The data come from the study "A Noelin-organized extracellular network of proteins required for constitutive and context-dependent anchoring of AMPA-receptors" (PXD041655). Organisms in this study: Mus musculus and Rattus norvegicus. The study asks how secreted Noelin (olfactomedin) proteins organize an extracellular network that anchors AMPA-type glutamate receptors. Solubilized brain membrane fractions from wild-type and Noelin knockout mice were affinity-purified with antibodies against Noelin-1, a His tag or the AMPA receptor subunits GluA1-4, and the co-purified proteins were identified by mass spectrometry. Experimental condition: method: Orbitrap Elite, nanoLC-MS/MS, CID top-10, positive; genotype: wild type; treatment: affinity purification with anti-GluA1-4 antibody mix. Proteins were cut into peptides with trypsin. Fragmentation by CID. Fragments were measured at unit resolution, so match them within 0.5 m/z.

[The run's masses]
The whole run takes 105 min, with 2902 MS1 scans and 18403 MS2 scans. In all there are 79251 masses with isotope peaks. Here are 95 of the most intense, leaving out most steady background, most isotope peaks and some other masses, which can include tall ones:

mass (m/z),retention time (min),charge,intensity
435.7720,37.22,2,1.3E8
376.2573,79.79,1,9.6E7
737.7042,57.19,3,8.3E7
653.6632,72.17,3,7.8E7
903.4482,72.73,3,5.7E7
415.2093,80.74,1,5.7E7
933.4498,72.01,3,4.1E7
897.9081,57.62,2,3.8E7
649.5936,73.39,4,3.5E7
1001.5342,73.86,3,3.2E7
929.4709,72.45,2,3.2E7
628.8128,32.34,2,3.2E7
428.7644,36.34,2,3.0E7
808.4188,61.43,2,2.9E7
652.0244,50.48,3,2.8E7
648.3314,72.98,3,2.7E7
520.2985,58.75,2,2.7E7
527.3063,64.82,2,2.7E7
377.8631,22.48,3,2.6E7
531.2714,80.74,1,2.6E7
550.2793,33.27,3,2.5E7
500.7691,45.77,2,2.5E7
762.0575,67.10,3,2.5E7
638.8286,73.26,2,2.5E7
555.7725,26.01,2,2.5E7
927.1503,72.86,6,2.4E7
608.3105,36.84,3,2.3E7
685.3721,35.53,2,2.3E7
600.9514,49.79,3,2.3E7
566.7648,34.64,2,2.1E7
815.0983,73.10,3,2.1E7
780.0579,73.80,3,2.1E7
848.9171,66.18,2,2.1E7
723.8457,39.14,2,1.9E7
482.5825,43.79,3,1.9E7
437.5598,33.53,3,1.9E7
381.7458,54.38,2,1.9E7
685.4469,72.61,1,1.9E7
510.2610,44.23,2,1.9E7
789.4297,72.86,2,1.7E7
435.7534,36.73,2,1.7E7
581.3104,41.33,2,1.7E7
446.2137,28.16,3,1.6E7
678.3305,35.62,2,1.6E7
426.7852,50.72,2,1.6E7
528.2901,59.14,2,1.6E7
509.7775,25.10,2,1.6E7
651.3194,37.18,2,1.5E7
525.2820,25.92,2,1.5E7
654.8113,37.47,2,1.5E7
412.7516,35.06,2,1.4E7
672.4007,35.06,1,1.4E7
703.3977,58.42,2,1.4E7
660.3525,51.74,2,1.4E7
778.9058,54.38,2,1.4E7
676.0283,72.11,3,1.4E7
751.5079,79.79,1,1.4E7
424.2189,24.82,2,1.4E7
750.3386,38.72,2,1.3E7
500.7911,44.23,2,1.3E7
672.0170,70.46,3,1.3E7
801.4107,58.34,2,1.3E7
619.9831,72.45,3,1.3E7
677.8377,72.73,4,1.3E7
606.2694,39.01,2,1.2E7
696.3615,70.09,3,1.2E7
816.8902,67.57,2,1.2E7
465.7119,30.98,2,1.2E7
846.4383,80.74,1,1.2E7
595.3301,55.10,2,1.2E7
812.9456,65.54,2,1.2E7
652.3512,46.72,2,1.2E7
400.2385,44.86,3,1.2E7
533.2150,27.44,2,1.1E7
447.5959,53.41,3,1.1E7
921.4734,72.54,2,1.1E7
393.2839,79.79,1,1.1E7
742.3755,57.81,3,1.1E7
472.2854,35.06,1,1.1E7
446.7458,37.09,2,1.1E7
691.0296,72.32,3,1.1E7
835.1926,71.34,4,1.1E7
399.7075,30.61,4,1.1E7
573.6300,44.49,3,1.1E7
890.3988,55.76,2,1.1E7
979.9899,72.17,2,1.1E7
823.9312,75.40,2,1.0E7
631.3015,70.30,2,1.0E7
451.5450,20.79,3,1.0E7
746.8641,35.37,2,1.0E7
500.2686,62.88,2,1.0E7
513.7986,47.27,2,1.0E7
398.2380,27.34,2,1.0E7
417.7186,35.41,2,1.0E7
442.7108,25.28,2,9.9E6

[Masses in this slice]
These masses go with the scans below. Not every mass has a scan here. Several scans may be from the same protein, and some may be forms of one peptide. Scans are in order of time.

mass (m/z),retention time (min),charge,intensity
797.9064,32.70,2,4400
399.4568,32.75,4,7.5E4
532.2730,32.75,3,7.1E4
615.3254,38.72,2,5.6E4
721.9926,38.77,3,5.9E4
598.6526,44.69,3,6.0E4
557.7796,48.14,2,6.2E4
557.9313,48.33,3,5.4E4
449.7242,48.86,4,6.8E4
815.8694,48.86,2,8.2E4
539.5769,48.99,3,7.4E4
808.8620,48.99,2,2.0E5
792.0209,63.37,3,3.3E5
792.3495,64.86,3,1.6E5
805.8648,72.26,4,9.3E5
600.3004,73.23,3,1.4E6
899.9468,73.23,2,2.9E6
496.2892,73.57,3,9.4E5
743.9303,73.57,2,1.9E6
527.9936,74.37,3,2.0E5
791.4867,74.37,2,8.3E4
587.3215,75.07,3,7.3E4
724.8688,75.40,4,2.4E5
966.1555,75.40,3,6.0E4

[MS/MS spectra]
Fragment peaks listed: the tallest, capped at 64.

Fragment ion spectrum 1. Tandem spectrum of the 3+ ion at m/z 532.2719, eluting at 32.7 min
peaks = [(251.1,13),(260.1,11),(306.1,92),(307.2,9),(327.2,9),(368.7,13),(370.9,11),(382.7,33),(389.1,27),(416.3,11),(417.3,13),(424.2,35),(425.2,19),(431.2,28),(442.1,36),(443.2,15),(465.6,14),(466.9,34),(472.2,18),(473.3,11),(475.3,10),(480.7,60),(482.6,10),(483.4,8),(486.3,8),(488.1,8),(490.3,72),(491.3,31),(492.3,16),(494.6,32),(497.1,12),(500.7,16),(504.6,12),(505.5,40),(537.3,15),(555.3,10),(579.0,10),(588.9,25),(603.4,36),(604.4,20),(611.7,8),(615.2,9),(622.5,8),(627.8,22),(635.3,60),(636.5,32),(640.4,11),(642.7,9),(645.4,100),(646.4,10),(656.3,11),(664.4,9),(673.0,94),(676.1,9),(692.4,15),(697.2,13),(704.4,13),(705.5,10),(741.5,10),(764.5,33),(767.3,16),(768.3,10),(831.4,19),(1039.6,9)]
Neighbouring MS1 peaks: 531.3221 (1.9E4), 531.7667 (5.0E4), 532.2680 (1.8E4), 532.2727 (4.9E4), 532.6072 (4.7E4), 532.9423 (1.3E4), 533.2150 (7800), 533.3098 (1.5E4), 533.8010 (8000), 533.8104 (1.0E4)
Sequences that fit:
1. LHDRNQPVTLDMR (99%)
Protein: Nucleotidyltransferase MB21D2 (Mb21d2, Q8C525)
Peaks accounted for:
  251.1 b2
  306.1 y2
  382.7 b6++
  416.3 y7++
  431.2 b7++
  480.7 b8++ or y8++
  494.6 y12+++
  537.3 y9++
  635.3 y5
  645.4 b11++
  673.0 y11++
  741.5 y12++
  764.5 b6
  831.4 y7

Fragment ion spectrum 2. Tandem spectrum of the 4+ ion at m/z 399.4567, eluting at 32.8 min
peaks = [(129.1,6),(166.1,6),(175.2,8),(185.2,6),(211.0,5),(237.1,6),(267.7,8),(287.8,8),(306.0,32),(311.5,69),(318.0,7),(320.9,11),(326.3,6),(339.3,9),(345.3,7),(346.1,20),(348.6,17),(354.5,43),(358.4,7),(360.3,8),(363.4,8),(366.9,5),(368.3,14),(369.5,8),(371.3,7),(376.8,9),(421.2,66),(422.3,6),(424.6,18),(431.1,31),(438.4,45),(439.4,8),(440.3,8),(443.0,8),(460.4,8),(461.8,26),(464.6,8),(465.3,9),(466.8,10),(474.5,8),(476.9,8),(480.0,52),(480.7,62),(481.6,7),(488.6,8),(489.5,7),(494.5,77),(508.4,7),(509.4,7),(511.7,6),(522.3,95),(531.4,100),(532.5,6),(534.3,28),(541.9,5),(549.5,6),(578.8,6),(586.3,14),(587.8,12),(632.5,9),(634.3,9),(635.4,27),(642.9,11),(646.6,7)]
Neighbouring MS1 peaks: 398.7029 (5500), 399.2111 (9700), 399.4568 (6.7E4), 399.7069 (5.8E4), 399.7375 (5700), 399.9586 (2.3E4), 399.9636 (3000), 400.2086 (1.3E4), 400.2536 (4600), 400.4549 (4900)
Same neutral mass as scan 1, in a different charge state and at about the same time. The peaks in common include scan 1's b7++, y2 and y5.
Sequences that fit:
1. LHDRNQPVTLDMR (99%)
Protein: Nucleotidyltransferase MB21D2 (Mb21d2, Q8C525)
Peaks accounted for:
  175.2 y1
  267.7 y4++
  306.0 y2
  421.2 y3
  431.1 b7++
  480.7 b8++ or y8++
  522.3 b4
  531.4 b9++
  534.3 y4
  587.8 b10++
  635.4 y5

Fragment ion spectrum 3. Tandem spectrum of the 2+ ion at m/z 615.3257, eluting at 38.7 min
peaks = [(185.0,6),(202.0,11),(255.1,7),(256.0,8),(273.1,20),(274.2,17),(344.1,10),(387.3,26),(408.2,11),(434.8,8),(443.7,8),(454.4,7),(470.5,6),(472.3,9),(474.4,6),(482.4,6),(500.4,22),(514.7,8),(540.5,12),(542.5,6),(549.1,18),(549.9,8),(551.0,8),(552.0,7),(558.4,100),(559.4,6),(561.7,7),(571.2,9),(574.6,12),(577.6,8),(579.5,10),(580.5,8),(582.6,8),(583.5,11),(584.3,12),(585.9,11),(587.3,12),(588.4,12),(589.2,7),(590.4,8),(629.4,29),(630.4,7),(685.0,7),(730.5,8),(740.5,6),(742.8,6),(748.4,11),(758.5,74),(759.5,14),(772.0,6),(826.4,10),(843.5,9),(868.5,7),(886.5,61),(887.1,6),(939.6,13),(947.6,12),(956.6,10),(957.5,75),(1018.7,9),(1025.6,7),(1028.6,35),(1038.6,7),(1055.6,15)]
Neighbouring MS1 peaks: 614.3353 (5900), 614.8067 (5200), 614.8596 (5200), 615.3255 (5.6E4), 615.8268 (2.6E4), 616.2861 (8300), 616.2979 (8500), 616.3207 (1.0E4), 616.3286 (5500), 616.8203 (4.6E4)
Sequences that fit:
1. NSAAQEELLVR (99%)
Protein: Glucose-fructose oxidoreductase domain-containing protein 2 (Gfod2, Q9CYH5)
Peaks accounted for:
  185.0 b2-NH3
  202.0 b2
  255.1 b3-H2O
  256.0 b3-NH3
  273.1 b3
  274.2 y2
  344.1 b4
  387.3 y3
  443.7 y7++
  472.3 b5
  482.4 y4-H2O
  500.4 y4
  558.4 y10++
  584.3 b6-NH3
  629.4 y5
  630.4 y5 isotope
  740.5 y6-H2O
  758.5 y6
  759.5 y6 isotope
  826.4 b8-NH3
  843.5 b8
  868.5 y7-H2O
  886.5 y7
  939.6 y8-H2O
  956.6 b9
  957.5 y8
  1028.6 y9
  1038.6 b10-NH3
  1055.6 b10

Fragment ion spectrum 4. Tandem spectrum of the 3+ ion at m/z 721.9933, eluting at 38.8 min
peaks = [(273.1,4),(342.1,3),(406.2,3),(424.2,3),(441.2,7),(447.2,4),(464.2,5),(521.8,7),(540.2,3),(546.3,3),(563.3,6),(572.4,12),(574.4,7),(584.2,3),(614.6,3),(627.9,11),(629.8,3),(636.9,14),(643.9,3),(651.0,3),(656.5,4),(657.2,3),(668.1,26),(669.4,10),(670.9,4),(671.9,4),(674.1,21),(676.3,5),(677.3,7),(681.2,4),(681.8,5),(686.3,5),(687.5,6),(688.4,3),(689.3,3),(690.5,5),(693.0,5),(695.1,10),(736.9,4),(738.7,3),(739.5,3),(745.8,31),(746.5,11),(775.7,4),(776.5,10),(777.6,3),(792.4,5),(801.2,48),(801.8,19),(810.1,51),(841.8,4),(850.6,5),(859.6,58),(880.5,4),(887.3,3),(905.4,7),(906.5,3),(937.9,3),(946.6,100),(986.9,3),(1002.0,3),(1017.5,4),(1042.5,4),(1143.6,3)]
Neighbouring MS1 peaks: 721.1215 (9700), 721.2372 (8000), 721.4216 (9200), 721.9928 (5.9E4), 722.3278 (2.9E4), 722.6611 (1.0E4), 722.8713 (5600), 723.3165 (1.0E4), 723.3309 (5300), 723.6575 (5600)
Sequences that fit:
1. SGQC[+71.0371]VQAFETHESDVNSVR (90%)
Protein: Guanine nucleotide-binding protein subunit beta-5 (Gnb5, P62881)
Peaks accounted for:
  273.1 b3
  447.2 b4
  521.8 y9++
  546.3 b5
  572.4 y10++
  574.4 y5
  627.9 y11-H2O++
  636.9 y11++
  668.1 y17-H2O+++
  674.1 b6 or y17+++
  689.3 y6
  695.1 b12++
  745.8 y13++
  776.5 y7
  777.6 y7 isotope
  801.2 y14-H2O++
  810.1 y14++
  859.6 y15++
  905.4 y8
  906.5 y8 isotope
  946.6 y16++
  1042.5 y9
  1143.6 y10

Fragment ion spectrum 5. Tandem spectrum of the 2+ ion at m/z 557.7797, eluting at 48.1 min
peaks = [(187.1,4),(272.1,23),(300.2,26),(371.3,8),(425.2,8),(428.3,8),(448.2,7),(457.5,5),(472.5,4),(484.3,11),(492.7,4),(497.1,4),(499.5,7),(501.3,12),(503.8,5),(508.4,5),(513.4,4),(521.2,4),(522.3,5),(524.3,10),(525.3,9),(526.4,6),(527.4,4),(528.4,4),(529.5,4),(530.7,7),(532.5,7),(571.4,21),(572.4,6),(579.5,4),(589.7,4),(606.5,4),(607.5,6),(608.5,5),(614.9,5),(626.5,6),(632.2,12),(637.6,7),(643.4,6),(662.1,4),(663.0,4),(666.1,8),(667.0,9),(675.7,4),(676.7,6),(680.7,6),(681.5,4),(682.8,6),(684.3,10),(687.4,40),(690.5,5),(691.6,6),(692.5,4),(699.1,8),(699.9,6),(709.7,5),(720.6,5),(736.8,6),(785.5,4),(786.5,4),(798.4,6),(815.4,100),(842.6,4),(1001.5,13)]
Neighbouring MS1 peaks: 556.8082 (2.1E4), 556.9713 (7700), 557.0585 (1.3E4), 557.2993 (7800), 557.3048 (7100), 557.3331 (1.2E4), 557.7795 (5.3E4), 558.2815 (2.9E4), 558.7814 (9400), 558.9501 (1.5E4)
Sequences that fit:
1. IWQYVYS[+27.9949]K (90%)
Protein: Alpha-centractin (Actr1a, P61164) (or a close relative)
Peaks accounted for:
  272.1 a2
  300.2 b2
  425.2 y3
  428.3 b3
  501.3 y7++
  524.3 y4
  687.4 y5
  690.5 b5
  798.4 y6-NH3
  815.4 y6
  1001.5 y7

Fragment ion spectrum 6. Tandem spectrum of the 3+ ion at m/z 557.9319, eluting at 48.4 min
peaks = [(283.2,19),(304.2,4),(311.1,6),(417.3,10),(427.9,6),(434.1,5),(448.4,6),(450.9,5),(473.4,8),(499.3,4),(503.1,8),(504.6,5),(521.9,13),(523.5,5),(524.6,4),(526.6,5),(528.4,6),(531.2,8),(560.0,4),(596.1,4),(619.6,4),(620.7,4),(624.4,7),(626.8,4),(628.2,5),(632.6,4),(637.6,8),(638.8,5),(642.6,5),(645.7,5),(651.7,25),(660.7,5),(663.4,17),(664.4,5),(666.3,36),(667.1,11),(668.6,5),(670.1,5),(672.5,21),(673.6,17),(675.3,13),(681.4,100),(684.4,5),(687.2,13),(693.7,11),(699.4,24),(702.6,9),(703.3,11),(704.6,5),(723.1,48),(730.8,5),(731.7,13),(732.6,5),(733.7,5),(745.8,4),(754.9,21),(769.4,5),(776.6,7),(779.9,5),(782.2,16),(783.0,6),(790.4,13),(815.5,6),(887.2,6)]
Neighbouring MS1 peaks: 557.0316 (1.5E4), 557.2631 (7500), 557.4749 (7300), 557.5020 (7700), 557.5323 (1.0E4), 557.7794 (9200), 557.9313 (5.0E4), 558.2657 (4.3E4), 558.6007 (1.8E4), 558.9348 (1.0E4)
Sequences that fit:
1. YFNDKTIDEELER (99%)
Protein: Thioredoxin-related transmembrane protein 2 (Tmx2, Q9D710)
Peaks accounted for:
  283.2 a2
  304.2 y2
  311.1 b2
  417.3 y3
  624.4 y10++
  672.5 y11-H2O++
  675.3 y5
  681.4 y11++
  754.9 y12++
  769.4 b6
  790.4 y6

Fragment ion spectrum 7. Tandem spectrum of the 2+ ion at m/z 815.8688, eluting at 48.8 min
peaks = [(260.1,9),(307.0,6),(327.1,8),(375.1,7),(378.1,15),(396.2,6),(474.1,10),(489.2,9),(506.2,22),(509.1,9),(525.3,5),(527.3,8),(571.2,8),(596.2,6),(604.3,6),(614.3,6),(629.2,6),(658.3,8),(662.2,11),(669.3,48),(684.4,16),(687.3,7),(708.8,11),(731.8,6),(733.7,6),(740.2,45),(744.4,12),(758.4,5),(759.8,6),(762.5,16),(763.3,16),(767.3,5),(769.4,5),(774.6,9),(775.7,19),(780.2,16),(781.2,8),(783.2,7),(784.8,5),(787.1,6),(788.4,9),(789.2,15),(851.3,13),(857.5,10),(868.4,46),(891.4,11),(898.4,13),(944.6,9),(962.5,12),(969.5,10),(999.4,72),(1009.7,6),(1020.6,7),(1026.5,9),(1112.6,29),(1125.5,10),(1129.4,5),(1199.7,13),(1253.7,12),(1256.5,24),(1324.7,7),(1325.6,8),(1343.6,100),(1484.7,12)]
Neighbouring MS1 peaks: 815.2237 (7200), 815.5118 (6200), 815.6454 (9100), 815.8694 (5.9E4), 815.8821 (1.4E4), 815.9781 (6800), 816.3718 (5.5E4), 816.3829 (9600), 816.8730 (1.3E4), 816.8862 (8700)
Sequences that fit:
1. C[+71.0371]ISGSLMQAYQAC[+57.0215]K (75%)
Protein: Nucleotidyltransferase MB21D2 (Mb21d2, Q8C525), if the peptide is right
Peaks accounted for:
  260.1 a2
  307.0 y2
  375.1 b3
  378.1 y3
  489.2 y4-NH3
  506.2 y4
  604.3 a6
  614.3 b6-H2O
  669.3 y5
  740.2 y6
  851.3 y7-NH3
  868.4 y7
  891.4 b8
  962.5 b9
  999.4 y8
  1112.6 y9
  1125.5 b10
  1199.7 y10
  1253.7 b11
  1256.5 y11
  1324.7 b12
  1325.6 y12-H2O
  1343.6 y12
  1484.7 b13

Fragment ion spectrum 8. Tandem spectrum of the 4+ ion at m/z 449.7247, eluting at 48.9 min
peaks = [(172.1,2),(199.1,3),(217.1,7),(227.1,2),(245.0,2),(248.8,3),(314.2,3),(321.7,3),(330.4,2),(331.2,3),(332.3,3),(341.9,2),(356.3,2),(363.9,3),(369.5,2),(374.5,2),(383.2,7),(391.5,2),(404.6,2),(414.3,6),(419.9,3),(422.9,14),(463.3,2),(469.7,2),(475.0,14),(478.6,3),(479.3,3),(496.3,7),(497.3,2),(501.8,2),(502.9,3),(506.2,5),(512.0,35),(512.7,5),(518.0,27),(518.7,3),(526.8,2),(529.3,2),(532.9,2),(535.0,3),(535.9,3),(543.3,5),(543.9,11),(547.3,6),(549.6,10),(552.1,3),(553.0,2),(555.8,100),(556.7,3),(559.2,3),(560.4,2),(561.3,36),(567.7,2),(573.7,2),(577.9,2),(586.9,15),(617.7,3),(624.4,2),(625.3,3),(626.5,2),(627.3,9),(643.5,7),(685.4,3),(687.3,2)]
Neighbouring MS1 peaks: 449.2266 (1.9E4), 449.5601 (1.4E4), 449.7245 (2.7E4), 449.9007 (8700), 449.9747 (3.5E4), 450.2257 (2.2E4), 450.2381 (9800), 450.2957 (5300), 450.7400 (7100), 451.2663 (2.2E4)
Sequences that fit:
1. MLEHLSEETVMLHAR (99%)
Protein: Nucleotidyltransferase MB21D2 (Mb21d2, Q8C525)
Peaks accounted for:
  245.0 b2
  383.2 y3
  475.0 y12+++
  496.3 y4
  497.3 y4 isotope
  518.0 y13+++ or b13+++
  555.8 y14+++
  586.9 y10++
  627.3 y5

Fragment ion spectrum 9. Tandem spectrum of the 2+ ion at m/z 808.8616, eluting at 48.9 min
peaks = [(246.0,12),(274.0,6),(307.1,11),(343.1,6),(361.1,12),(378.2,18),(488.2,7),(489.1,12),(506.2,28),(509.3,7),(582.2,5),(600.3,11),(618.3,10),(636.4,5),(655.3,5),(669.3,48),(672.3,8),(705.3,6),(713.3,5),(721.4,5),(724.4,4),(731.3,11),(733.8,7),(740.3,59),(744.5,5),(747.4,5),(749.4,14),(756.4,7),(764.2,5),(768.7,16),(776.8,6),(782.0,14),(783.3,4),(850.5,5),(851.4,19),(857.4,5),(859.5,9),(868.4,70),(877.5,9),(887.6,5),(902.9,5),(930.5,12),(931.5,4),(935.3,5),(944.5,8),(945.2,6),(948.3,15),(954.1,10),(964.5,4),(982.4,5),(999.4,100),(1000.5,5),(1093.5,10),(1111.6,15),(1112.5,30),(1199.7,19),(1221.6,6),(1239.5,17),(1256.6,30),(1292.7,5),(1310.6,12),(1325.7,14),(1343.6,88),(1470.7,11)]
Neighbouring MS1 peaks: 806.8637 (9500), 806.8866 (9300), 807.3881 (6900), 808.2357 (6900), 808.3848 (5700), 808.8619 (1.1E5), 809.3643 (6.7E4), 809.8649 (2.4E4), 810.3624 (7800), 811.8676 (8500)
Sequences that fit:
1. C[+57.0215]ISGSLMQAYQAC[+57.0215]K (99%)
Protein: Nucleotidyltransferase MB21D2 (Mb21d2, Q8C525)
Peaks accounted for:
  246.0 a2
  307.1 y2
  343.1 b3-H2O
  361.1 b3
  378.2 y3
  506.2 y4
  600.3 b6-H2O
  618.3 b6
  669.3 y5
  672.3 y12++
  721.4 a7
  731.3 b7-H2O
  740.3 y6
  749.4 b7
  851.4 y7-NH3
  859.5 b8-H2O
  868.4 y7
  877.5 b8
  930.5 b9-H2O
  948.3 b9
  982.4 y8-NH3
  999.4 y8
  1000.5 y8 isotope
  1093.5 b10-H2O
  1111.6 b10
  1112.5 y9
  1199.7 y10
  1221.6 b11-H2O
  1239.5 b11
  1256.6 y11
  1310.6 b12
  1325.7 y12-H2O
  1343.6 y12
  1470.7 b13

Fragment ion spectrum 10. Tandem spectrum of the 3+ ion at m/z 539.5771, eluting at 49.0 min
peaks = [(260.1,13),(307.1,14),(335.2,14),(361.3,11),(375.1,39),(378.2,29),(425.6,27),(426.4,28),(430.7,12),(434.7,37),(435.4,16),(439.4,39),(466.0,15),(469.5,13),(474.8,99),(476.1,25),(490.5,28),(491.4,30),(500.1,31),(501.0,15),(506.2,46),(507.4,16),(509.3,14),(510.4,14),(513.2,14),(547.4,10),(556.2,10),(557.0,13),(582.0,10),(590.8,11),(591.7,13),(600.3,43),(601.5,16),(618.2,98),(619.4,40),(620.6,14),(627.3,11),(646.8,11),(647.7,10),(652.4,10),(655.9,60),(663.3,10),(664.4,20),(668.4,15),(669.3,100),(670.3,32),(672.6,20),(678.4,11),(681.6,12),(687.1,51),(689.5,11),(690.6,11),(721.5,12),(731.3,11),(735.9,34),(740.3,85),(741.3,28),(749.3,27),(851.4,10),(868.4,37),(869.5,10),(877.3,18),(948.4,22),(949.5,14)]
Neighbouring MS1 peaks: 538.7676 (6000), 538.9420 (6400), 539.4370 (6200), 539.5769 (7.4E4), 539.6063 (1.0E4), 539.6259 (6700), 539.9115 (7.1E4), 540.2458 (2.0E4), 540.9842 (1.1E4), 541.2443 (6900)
Same neutral mass as scan 9, at another charge and at about the same time. Recurring here: that scan's b9, y2, y3, y4, y5, y6, y7 and y12++.
Sequences that fit:
1. C[+57.0215]ISGSLMQAYQAC[+57.0215]K (99%)
Protein: Nucleotidyltransferase MB21D2 (Mb21d2, Q8C525)
Peaks accounted for:
  307.1 y2
  375.1 b7++
  378.2 y3
  434.7 y7++
  439.4 b8++
  474.8 b9++
  500.1 y8++
  506.2 y4
  507.4 y4 isotope
  547.4 b10-H2O++
  557.0 y9++
  600.3 y10++
  618.2 b6
  619.4 b6 isotope
  655.9 b12++
  669.3 y5
  670.3 y5 isotope
  672.6 y12++
  735.9 b13++
  740.3 y6
  741.3 y6 isotope
  749.3 b7
  868.4 y7
  869.5 y7 isotope
  877.3 b8
  948.4 b9
  949.5 b9 isotope

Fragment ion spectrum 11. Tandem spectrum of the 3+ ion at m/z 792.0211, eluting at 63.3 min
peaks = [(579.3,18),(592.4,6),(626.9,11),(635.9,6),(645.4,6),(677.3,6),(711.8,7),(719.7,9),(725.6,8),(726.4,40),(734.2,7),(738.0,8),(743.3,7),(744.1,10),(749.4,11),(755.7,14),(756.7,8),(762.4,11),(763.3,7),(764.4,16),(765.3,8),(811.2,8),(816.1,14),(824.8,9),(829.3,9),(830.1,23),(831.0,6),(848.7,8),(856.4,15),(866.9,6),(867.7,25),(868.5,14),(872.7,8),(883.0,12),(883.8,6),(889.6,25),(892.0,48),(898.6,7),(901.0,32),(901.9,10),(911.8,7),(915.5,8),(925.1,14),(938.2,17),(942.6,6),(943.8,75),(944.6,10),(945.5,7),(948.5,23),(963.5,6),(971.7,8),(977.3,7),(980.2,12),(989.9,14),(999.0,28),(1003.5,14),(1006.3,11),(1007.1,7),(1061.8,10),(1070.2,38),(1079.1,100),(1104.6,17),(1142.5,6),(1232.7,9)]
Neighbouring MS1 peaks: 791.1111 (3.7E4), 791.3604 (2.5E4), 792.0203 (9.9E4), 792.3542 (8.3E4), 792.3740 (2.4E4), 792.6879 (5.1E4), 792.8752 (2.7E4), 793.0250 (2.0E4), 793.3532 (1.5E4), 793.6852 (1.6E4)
Sequences that fit:
1. GC[+57.0215]C[+57.0215]TIADHINGATNYFFSPTK (99%)
Protein: Nucleotidyltransferase MB21D2 (Mb21d2, Q8C525)
Peaks accounted for:
  579.3 y5
  592.4 b5
  626.9 b12-H2O++ or y17-H2O+++
  635.9 b12++
  677.3 b13-H2O++
  726.4 y6
  743.3 b14++
  824.8 b15++
  856.4 y15++
  889.6 y7 or b16-H2O++
  892.0 y16++
  898.6 b16++
  915.5 b8
  948.5 y17++
  999.0 y18++
  1003.5 y8
  1070.2 y19-H2O++
  1079.1 y19++
  1104.6 y9
  1142.5 b10
  1232.7 y11

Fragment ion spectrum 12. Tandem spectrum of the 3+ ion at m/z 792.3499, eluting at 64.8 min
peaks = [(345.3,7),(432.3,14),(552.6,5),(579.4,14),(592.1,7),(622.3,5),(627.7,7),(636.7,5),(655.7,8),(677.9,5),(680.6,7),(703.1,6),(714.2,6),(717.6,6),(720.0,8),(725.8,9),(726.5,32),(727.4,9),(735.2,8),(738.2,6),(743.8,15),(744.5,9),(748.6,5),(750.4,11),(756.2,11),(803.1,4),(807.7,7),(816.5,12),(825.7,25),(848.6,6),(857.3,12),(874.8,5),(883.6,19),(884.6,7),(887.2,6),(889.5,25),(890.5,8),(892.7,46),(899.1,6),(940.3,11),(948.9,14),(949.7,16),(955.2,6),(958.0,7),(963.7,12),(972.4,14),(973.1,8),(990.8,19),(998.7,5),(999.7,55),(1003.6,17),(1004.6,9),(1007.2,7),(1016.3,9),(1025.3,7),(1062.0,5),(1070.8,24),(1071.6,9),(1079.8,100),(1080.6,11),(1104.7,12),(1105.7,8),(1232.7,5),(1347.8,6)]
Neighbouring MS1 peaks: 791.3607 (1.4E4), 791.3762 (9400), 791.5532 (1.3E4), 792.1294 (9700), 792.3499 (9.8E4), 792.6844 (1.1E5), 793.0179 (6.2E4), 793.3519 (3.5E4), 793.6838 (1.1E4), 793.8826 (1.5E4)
Against scan 11, the neutral mass is about 0.99 Da heavier. The peaks in common include scan 11's y5, y6, y8, y9, y11 and y17++.
Sequences that fit:
1. GC[+57.0215]C[+57.0215]TIADHIN[+0.9840]GATNYFFSPTK (95%)
Protein: Nucleotidyltransferase MB21D2 (Mb21d2, Q8C525)
Peaks accounted for:
  345.3 y3
  432.3 y4
  579.4 y5
  677.9 b13-H2O++
  720.0 y19+++
  726.5 y6
  727.4 y6 isotope
  743.8 b14++
  816.5 b15-H2O++
  825.7 b15++
  857.3 y15++
  883.6 y16-H2O++
  889.5 y7
  890.5 y7 isotope
  892.7 y16++
  899.1 b16++
  948.9 y17++
  963.7 b17-H2O++
  972.4 b17++
  999.7 y18++
  1003.6 y8
  1004.6 y8 isotope
  1016.3 b18++
  1070.8 y19-H2O++
  1079.8 y19++
  1104.7 y9
  1105.7 y9 isotope
  1232.7 y11
  1347.8 y12

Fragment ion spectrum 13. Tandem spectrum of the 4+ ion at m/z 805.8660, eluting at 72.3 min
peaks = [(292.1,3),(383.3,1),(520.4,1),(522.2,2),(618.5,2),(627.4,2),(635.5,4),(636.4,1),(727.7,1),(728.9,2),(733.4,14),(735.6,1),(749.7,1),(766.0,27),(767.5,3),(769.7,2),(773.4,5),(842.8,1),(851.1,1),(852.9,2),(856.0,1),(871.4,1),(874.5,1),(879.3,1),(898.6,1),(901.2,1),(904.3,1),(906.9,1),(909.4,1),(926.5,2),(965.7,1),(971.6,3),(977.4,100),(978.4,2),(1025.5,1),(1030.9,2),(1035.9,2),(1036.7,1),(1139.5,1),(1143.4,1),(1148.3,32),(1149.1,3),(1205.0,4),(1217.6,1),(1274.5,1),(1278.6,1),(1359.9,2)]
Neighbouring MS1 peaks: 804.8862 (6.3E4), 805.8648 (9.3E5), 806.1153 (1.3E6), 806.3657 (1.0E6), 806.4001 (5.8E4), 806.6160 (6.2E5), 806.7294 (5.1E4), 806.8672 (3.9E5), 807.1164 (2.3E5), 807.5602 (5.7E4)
Sequences that fit:
1. MC[+57.0215]PNYFIPQC[+57.0215]NMLEHLSEETVMLHAR (90%)
Protein: Nucleotidyltransferase MB21D2 (Mb21d2, Q8C525)
Peaks accounted for:
  292.1 b2
  733.4 y18+++
  766.0 y19+++
  767.5 y13-H2O++
  926.5 b7
  977.4 y24+++
  1030.9 y25+++
  1148.3 y19++
  1205.0 y20++

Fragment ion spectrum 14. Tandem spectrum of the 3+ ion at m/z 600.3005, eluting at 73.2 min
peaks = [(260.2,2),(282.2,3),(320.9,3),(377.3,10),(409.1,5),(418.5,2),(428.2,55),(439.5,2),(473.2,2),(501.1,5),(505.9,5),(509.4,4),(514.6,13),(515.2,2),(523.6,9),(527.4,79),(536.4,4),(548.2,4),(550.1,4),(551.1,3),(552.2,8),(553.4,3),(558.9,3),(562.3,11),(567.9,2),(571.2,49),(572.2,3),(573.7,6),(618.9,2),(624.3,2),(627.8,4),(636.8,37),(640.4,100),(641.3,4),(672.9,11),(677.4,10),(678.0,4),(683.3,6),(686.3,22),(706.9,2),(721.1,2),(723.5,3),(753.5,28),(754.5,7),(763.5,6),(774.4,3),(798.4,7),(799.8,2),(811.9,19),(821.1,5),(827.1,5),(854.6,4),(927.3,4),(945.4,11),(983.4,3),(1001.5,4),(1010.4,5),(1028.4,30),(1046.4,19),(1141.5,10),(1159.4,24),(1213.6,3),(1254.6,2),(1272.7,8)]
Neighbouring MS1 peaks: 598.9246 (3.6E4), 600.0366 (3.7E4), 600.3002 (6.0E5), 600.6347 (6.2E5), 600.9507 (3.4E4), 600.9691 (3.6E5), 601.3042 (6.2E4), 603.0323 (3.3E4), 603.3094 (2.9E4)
Sequences that fit:
1. GTDYDMDFTLLVPALK (99%)
Protein: Nucleotidyltransferase MB21D2 (Mb21d2, Q8C525)
Peaks accounted for:
  260.2 y2
  377.3 y7++
  409.1 a4
  428.2 y4
  473.2 b8++
  509.4 y5-H2O
  523.6 b9++
  527.4 y5
  552.2 b5
  553.4 b5 isotope
  558.9 y10++
  571.2 b10-H2O++
  624.3 y11++
  627.8 b11-H2O++
  636.8 b11++
  640.4 y6
  641.3 y6 isotope
  672.9 y12-H2O++
  677.4 b12-H2O++
  683.3 b6
  686.3 b12++
  753.5 y7
  763.5 y13++
  798.4 b7
  811.9 y14-H2O++
  821.1 y14++
  827.1 b15++
  854.6 y8
  927.3 b8-H2O
  945.4 b8
  1028.4 b9-H2O
  1046.4 b9
  1141.5 b10-H2O
  1159.4 b10
  1272.7 b11

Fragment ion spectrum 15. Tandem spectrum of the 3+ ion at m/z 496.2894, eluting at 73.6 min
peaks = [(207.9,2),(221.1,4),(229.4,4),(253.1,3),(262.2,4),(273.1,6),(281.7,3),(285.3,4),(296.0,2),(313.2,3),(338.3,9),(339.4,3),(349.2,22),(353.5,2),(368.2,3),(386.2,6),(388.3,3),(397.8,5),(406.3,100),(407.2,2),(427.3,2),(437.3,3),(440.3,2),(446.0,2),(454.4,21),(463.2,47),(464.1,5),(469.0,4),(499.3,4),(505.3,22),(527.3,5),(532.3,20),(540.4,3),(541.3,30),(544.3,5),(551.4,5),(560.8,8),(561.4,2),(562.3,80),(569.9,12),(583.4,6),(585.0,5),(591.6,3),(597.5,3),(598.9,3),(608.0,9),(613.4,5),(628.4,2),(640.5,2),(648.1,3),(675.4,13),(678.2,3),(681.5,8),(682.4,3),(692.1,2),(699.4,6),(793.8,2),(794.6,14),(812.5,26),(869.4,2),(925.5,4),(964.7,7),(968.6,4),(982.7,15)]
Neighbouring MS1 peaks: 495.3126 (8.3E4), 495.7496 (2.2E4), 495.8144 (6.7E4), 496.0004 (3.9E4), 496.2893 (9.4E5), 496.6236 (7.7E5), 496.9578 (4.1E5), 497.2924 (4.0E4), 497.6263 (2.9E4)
Sequences that fit:
1. NGTIISIILGVGSSR (99%)
Protein: Nucleotidyltransferase MB21D2 (Mb21d2, Q8C525)
Peaks accounted for:
  262.2 y2
  273.1 b3
  338.3 y7++
  349.2 y3
  368.2 b4-H2O
  406.3 y4
  407.2 y4 isotope
  454.4 b9-H2O++
  463.2 b9++
  499.3 b5
  505.3 y5
  532.3 b11-H2O++
  541.3 b11++
  544.3 y6-H2O
  551.4 y11++
  560.8 b12-H2O++
  562.3 y6
  569.9 b12++
  608.0 y12++
  613.4 b13++
  675.4 y7
  681.5 b7-H2O
  699.4 b7
  794.6 b8-H2O
  812.5 b8
  925.5 b9
  982.7 b10

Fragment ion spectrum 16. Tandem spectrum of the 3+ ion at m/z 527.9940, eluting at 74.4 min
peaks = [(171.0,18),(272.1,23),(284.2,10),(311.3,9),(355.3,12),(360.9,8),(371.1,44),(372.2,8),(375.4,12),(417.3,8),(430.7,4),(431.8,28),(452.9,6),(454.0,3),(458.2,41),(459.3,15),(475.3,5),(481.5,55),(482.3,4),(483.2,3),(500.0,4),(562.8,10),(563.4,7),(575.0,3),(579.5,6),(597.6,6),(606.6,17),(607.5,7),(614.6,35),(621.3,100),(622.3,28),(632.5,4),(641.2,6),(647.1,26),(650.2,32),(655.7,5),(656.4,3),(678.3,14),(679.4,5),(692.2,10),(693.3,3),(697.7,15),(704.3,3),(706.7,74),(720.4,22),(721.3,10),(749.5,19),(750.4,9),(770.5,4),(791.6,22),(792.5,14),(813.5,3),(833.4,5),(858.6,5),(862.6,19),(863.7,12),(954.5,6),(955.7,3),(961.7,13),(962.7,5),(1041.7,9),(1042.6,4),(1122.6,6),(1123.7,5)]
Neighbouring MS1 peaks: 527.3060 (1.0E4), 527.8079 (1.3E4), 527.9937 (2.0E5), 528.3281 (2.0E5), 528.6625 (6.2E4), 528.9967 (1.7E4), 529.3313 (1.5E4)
Sequences that fit:
1. AVLAPLIALVYSVPR (99%)
Protein: Thioredoxin-related transmembrane protein 2 (Tmx2, Q9D710)
Peaks accounted for:
  171.0 b2
  272.1 y2
  284.2 b3
  311.3 y5++
  355.3 b4
  371.1 y3
  372.2 y3 isotope
  375.4 b8++
  417.3 y7++
  431.8 b9++
  452.9 y8++
  458.2 y4
  459.3 y4 isotope
  481.5 b10++
  562.8 b11++
  606.6 b12++
  614.6 y11++
  621.3 y5
  622.3 y5 isotope
  647.1 b13-H2O++
  650.2 y12++
  678.3 b7
  679.4 b7 isotope
  706.7 y13++
  720.4 y6
  721.3 y6 isotope
  749.5 b8
  750.4 b8 isotope
  833.4 y7
  862.6 b9
  863.7 b9 isotope
  961.7 b10
  962.7 b10 isotope

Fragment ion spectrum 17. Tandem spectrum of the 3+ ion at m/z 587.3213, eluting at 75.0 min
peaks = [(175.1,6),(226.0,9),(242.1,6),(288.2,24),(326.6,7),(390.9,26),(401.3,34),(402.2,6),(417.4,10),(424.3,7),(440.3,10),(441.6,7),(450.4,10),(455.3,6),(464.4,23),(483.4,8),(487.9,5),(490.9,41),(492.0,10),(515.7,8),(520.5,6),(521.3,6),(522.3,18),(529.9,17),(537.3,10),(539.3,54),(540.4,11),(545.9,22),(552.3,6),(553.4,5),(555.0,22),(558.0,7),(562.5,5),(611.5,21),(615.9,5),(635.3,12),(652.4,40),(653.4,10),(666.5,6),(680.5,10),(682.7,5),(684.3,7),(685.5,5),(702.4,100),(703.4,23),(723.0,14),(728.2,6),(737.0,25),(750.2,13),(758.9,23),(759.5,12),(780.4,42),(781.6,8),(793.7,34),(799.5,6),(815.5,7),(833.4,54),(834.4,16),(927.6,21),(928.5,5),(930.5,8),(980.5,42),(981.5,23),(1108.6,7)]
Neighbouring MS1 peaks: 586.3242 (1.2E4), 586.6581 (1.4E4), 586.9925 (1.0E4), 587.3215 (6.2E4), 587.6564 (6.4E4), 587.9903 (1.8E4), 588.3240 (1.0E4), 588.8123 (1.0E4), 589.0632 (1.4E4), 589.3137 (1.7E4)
Sequences that fit:
1. DKPVVLQFMDWILR (99%)
Protein: Urea transporter 1 (Slc14a1, Q8VHL0)
Peaks accounted for:
  175.1 y1
  288.2 y2
  390.9 b7++
  401.3 y3
  402.2 y3 isotope
  417.4 y6++
  440.3 b4
  455.3 b8-H2O++
  464.4 b8++
  490.9 y7++
  522.3 b5-NH3
  529.9 b9++
  539.3 b5
  540.4 b5 isotope
  545.9 y8-H2O++
  555.0 y8++
  611.5 y9++
  635.3 b6-NH3
  652.4 b6
  653.4 b6 isotope
  680.5 b11++
  684.3 y5-H2O
  702.4 y5
  703.4 y5 isotope
  737.0 b12++
  750.2 y12-H2O++
  758.9 y12++
  780.4 b7
  781.6 b7 isotope
  793.7 b13++
  833.4 y6
  834.4 y6 isotope
  927.6 b8
  928.5 b8 isotope
  980.5 y7
  981.5 y7 isotope
  1108.6 y8

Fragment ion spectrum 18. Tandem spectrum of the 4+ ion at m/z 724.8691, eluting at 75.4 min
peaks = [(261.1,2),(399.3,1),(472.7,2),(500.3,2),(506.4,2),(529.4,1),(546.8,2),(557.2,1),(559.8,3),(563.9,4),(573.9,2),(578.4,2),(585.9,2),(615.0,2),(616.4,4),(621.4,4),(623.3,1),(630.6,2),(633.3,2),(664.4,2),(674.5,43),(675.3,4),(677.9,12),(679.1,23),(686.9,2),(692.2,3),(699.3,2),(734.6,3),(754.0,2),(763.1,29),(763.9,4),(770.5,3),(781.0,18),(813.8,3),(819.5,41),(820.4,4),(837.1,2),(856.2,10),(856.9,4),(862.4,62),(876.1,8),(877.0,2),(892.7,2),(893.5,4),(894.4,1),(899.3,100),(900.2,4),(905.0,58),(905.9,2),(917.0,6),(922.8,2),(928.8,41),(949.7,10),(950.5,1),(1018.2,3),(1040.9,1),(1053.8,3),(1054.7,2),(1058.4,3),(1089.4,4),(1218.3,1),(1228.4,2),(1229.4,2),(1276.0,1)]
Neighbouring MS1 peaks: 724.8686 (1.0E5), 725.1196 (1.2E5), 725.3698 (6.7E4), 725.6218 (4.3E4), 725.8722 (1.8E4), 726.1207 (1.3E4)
Sequences that fit:
1. LAQEDYAAHFLLGLIDDLQHC[+57.0215]LVNK (99%)
Protein: Nucleotidyltransferase MB21D2 (Mb21d2, Q8C525)
Peaks accounted for:
  563.9 y9++
  573.9 b10++
  616.4 y5-NH3
  677.9 y11++ or b12-H2O++
  679.1 y17+++
  686.9 b12++
  734.6 y12++
  763.1 y13++ or b14-H2O++
  770.5 y6
  781.0 y20+++
  819.5 y14++ or y21+++
  856.2 y22-H2O+++
  862.4 b8
  876.1 y15++
  905.0 y23+++
  928.8 y24+++
  949.7 y16++
  1018.2 y17++
  1053.8 y18++
  1089.4 y19++
  1228.4 y21++

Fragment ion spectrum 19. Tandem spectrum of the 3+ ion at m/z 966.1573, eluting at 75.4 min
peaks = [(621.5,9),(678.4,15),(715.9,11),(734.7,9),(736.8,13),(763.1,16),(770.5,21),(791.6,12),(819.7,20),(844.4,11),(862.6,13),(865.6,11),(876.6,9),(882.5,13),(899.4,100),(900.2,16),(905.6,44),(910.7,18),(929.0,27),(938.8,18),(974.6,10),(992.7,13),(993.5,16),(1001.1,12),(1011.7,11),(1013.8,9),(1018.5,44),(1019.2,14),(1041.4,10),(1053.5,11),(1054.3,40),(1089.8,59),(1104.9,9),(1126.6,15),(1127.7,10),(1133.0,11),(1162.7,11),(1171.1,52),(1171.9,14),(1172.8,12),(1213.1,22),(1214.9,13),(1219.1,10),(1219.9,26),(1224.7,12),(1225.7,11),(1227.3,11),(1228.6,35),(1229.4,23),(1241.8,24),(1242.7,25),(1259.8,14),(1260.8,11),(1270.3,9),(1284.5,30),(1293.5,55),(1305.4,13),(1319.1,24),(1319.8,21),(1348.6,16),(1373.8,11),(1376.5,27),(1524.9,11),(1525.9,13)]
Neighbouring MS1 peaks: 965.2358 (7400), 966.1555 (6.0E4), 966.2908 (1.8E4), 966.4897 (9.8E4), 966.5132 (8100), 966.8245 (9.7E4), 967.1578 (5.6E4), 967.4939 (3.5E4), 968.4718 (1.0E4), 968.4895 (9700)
Same neutral mass as scan 18, in a different charge state and at about the same time. Shared peaks include scan 18's y6, y12++, y17++, y18++ and y21++.
Sequences that fit:
1. LAQEDYAAHFLLGLIDDLQHC[+57.0215]LVNK (99%)
Protein: Nucleotidyltransferase MB21D2 (Mb21d2, Q8C525)
Peaks accounted for:
  621.5 y10++ or b11-H2O++
  734.7 y12++
  763.1 y13++ or b14-H2O++
  770.5 y6
  819.7 y14++ or b15-H2O++
  844.4 b8-H2O
  862.6 b8 or y22+++
  993.5 y8-H2O
  1011.7 y8
  1018.5 y17++
  1053.5 y18++
  1126.6 y9
  1127.7 y9 isotope
  1133.0 b20++
  1171.1 y20++
  1228.6 y21++
  1524.9 y13
  1525.9 y13 isotope

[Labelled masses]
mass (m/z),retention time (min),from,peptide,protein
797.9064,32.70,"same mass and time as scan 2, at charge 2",LHDRNQPVTLDMR,Mb21d2
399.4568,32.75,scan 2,LHDRNQPVTLDMR,Mb21d2
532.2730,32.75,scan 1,LHDRNQPVTLDMR,Mb21d2
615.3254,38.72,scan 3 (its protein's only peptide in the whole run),NSAAQEELLVR,Gfod2 (rests on one peptide)
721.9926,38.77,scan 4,SGQC[+71.0371]VQAFETHESDVNSVR,Gnb5
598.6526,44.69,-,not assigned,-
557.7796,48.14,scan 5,IWQYVYS[+27.9949]K,Actr1a (or a close relative)
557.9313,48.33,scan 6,YFNDKTIDEELER,Tmx2
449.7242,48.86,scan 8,MLEHLSEETVMLHAR,Mb21d2
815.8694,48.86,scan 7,C[+71.0371]ISGSLMQAYQAC[+57.0215]K (uncertain),"Mb21d2, if the peptide is right"
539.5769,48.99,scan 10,C[+57.0215]ISGSLMQAYQAC[+57.0215]K,Mb21d2
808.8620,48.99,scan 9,C[+57.0215]ISGSLMQAYQAC[+57.0215]K,Mb21d2
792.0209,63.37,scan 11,GC[+57.0215]C[+57.0215]TIADHINGATNYFFSPTK,Mb21d2
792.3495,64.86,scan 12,GC[+57.0215]C[+57.0215]TIADHIN[+0.9840]GATNYFFSPTK,Mb21d2
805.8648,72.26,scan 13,MC[+57.0215]PNYFIPQC[+57.0215]NMLEHLSEETVMLHAR,Mb21d2
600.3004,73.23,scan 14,GTDYDMDFTLLVPALK,Mb21d2
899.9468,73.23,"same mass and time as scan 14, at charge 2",GTDYDMDFTLLVPALK,Mb21d2
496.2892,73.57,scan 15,NGTIISIILGVGSSR,Mb21d2
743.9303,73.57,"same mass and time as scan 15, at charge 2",NGTIISIILGVGSSR,Mb21d2
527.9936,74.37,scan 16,AVLAPLIALVYSVPR,Tmx2
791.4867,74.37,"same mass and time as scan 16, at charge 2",AVLAPLIALVYSVPR,Tmx2
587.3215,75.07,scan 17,DKPVVLQFMDWILR,Slc14a1
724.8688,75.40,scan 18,LAQEDYAAHFLLGLIDDLQHC[+57.0215]LVNK,Mb21d2
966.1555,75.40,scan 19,LAQEDYAAHFLLGLIDDLQHC[+57.0215]LVNK,Mb21d2

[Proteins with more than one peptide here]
- Scans 1, 2, 8, 9, 10, 11, 12, 13, 14, 15, 18 and 19: 8 peptides of Nucleotidyltransferase MB21D2 (Mb21d2, Q8C525). These scans cover residues 48-76, 100-120, 153-167, 238-251 and 285-335 of its 428 residues. Scan 7 may belong here too.
- Scans 6 and 16: 2 peptides of Thioredoxin-related transmembrane protein 2 (Tmx2, Q9D710). These scans cover residues 2-16 and 140-152 of its 295 residues.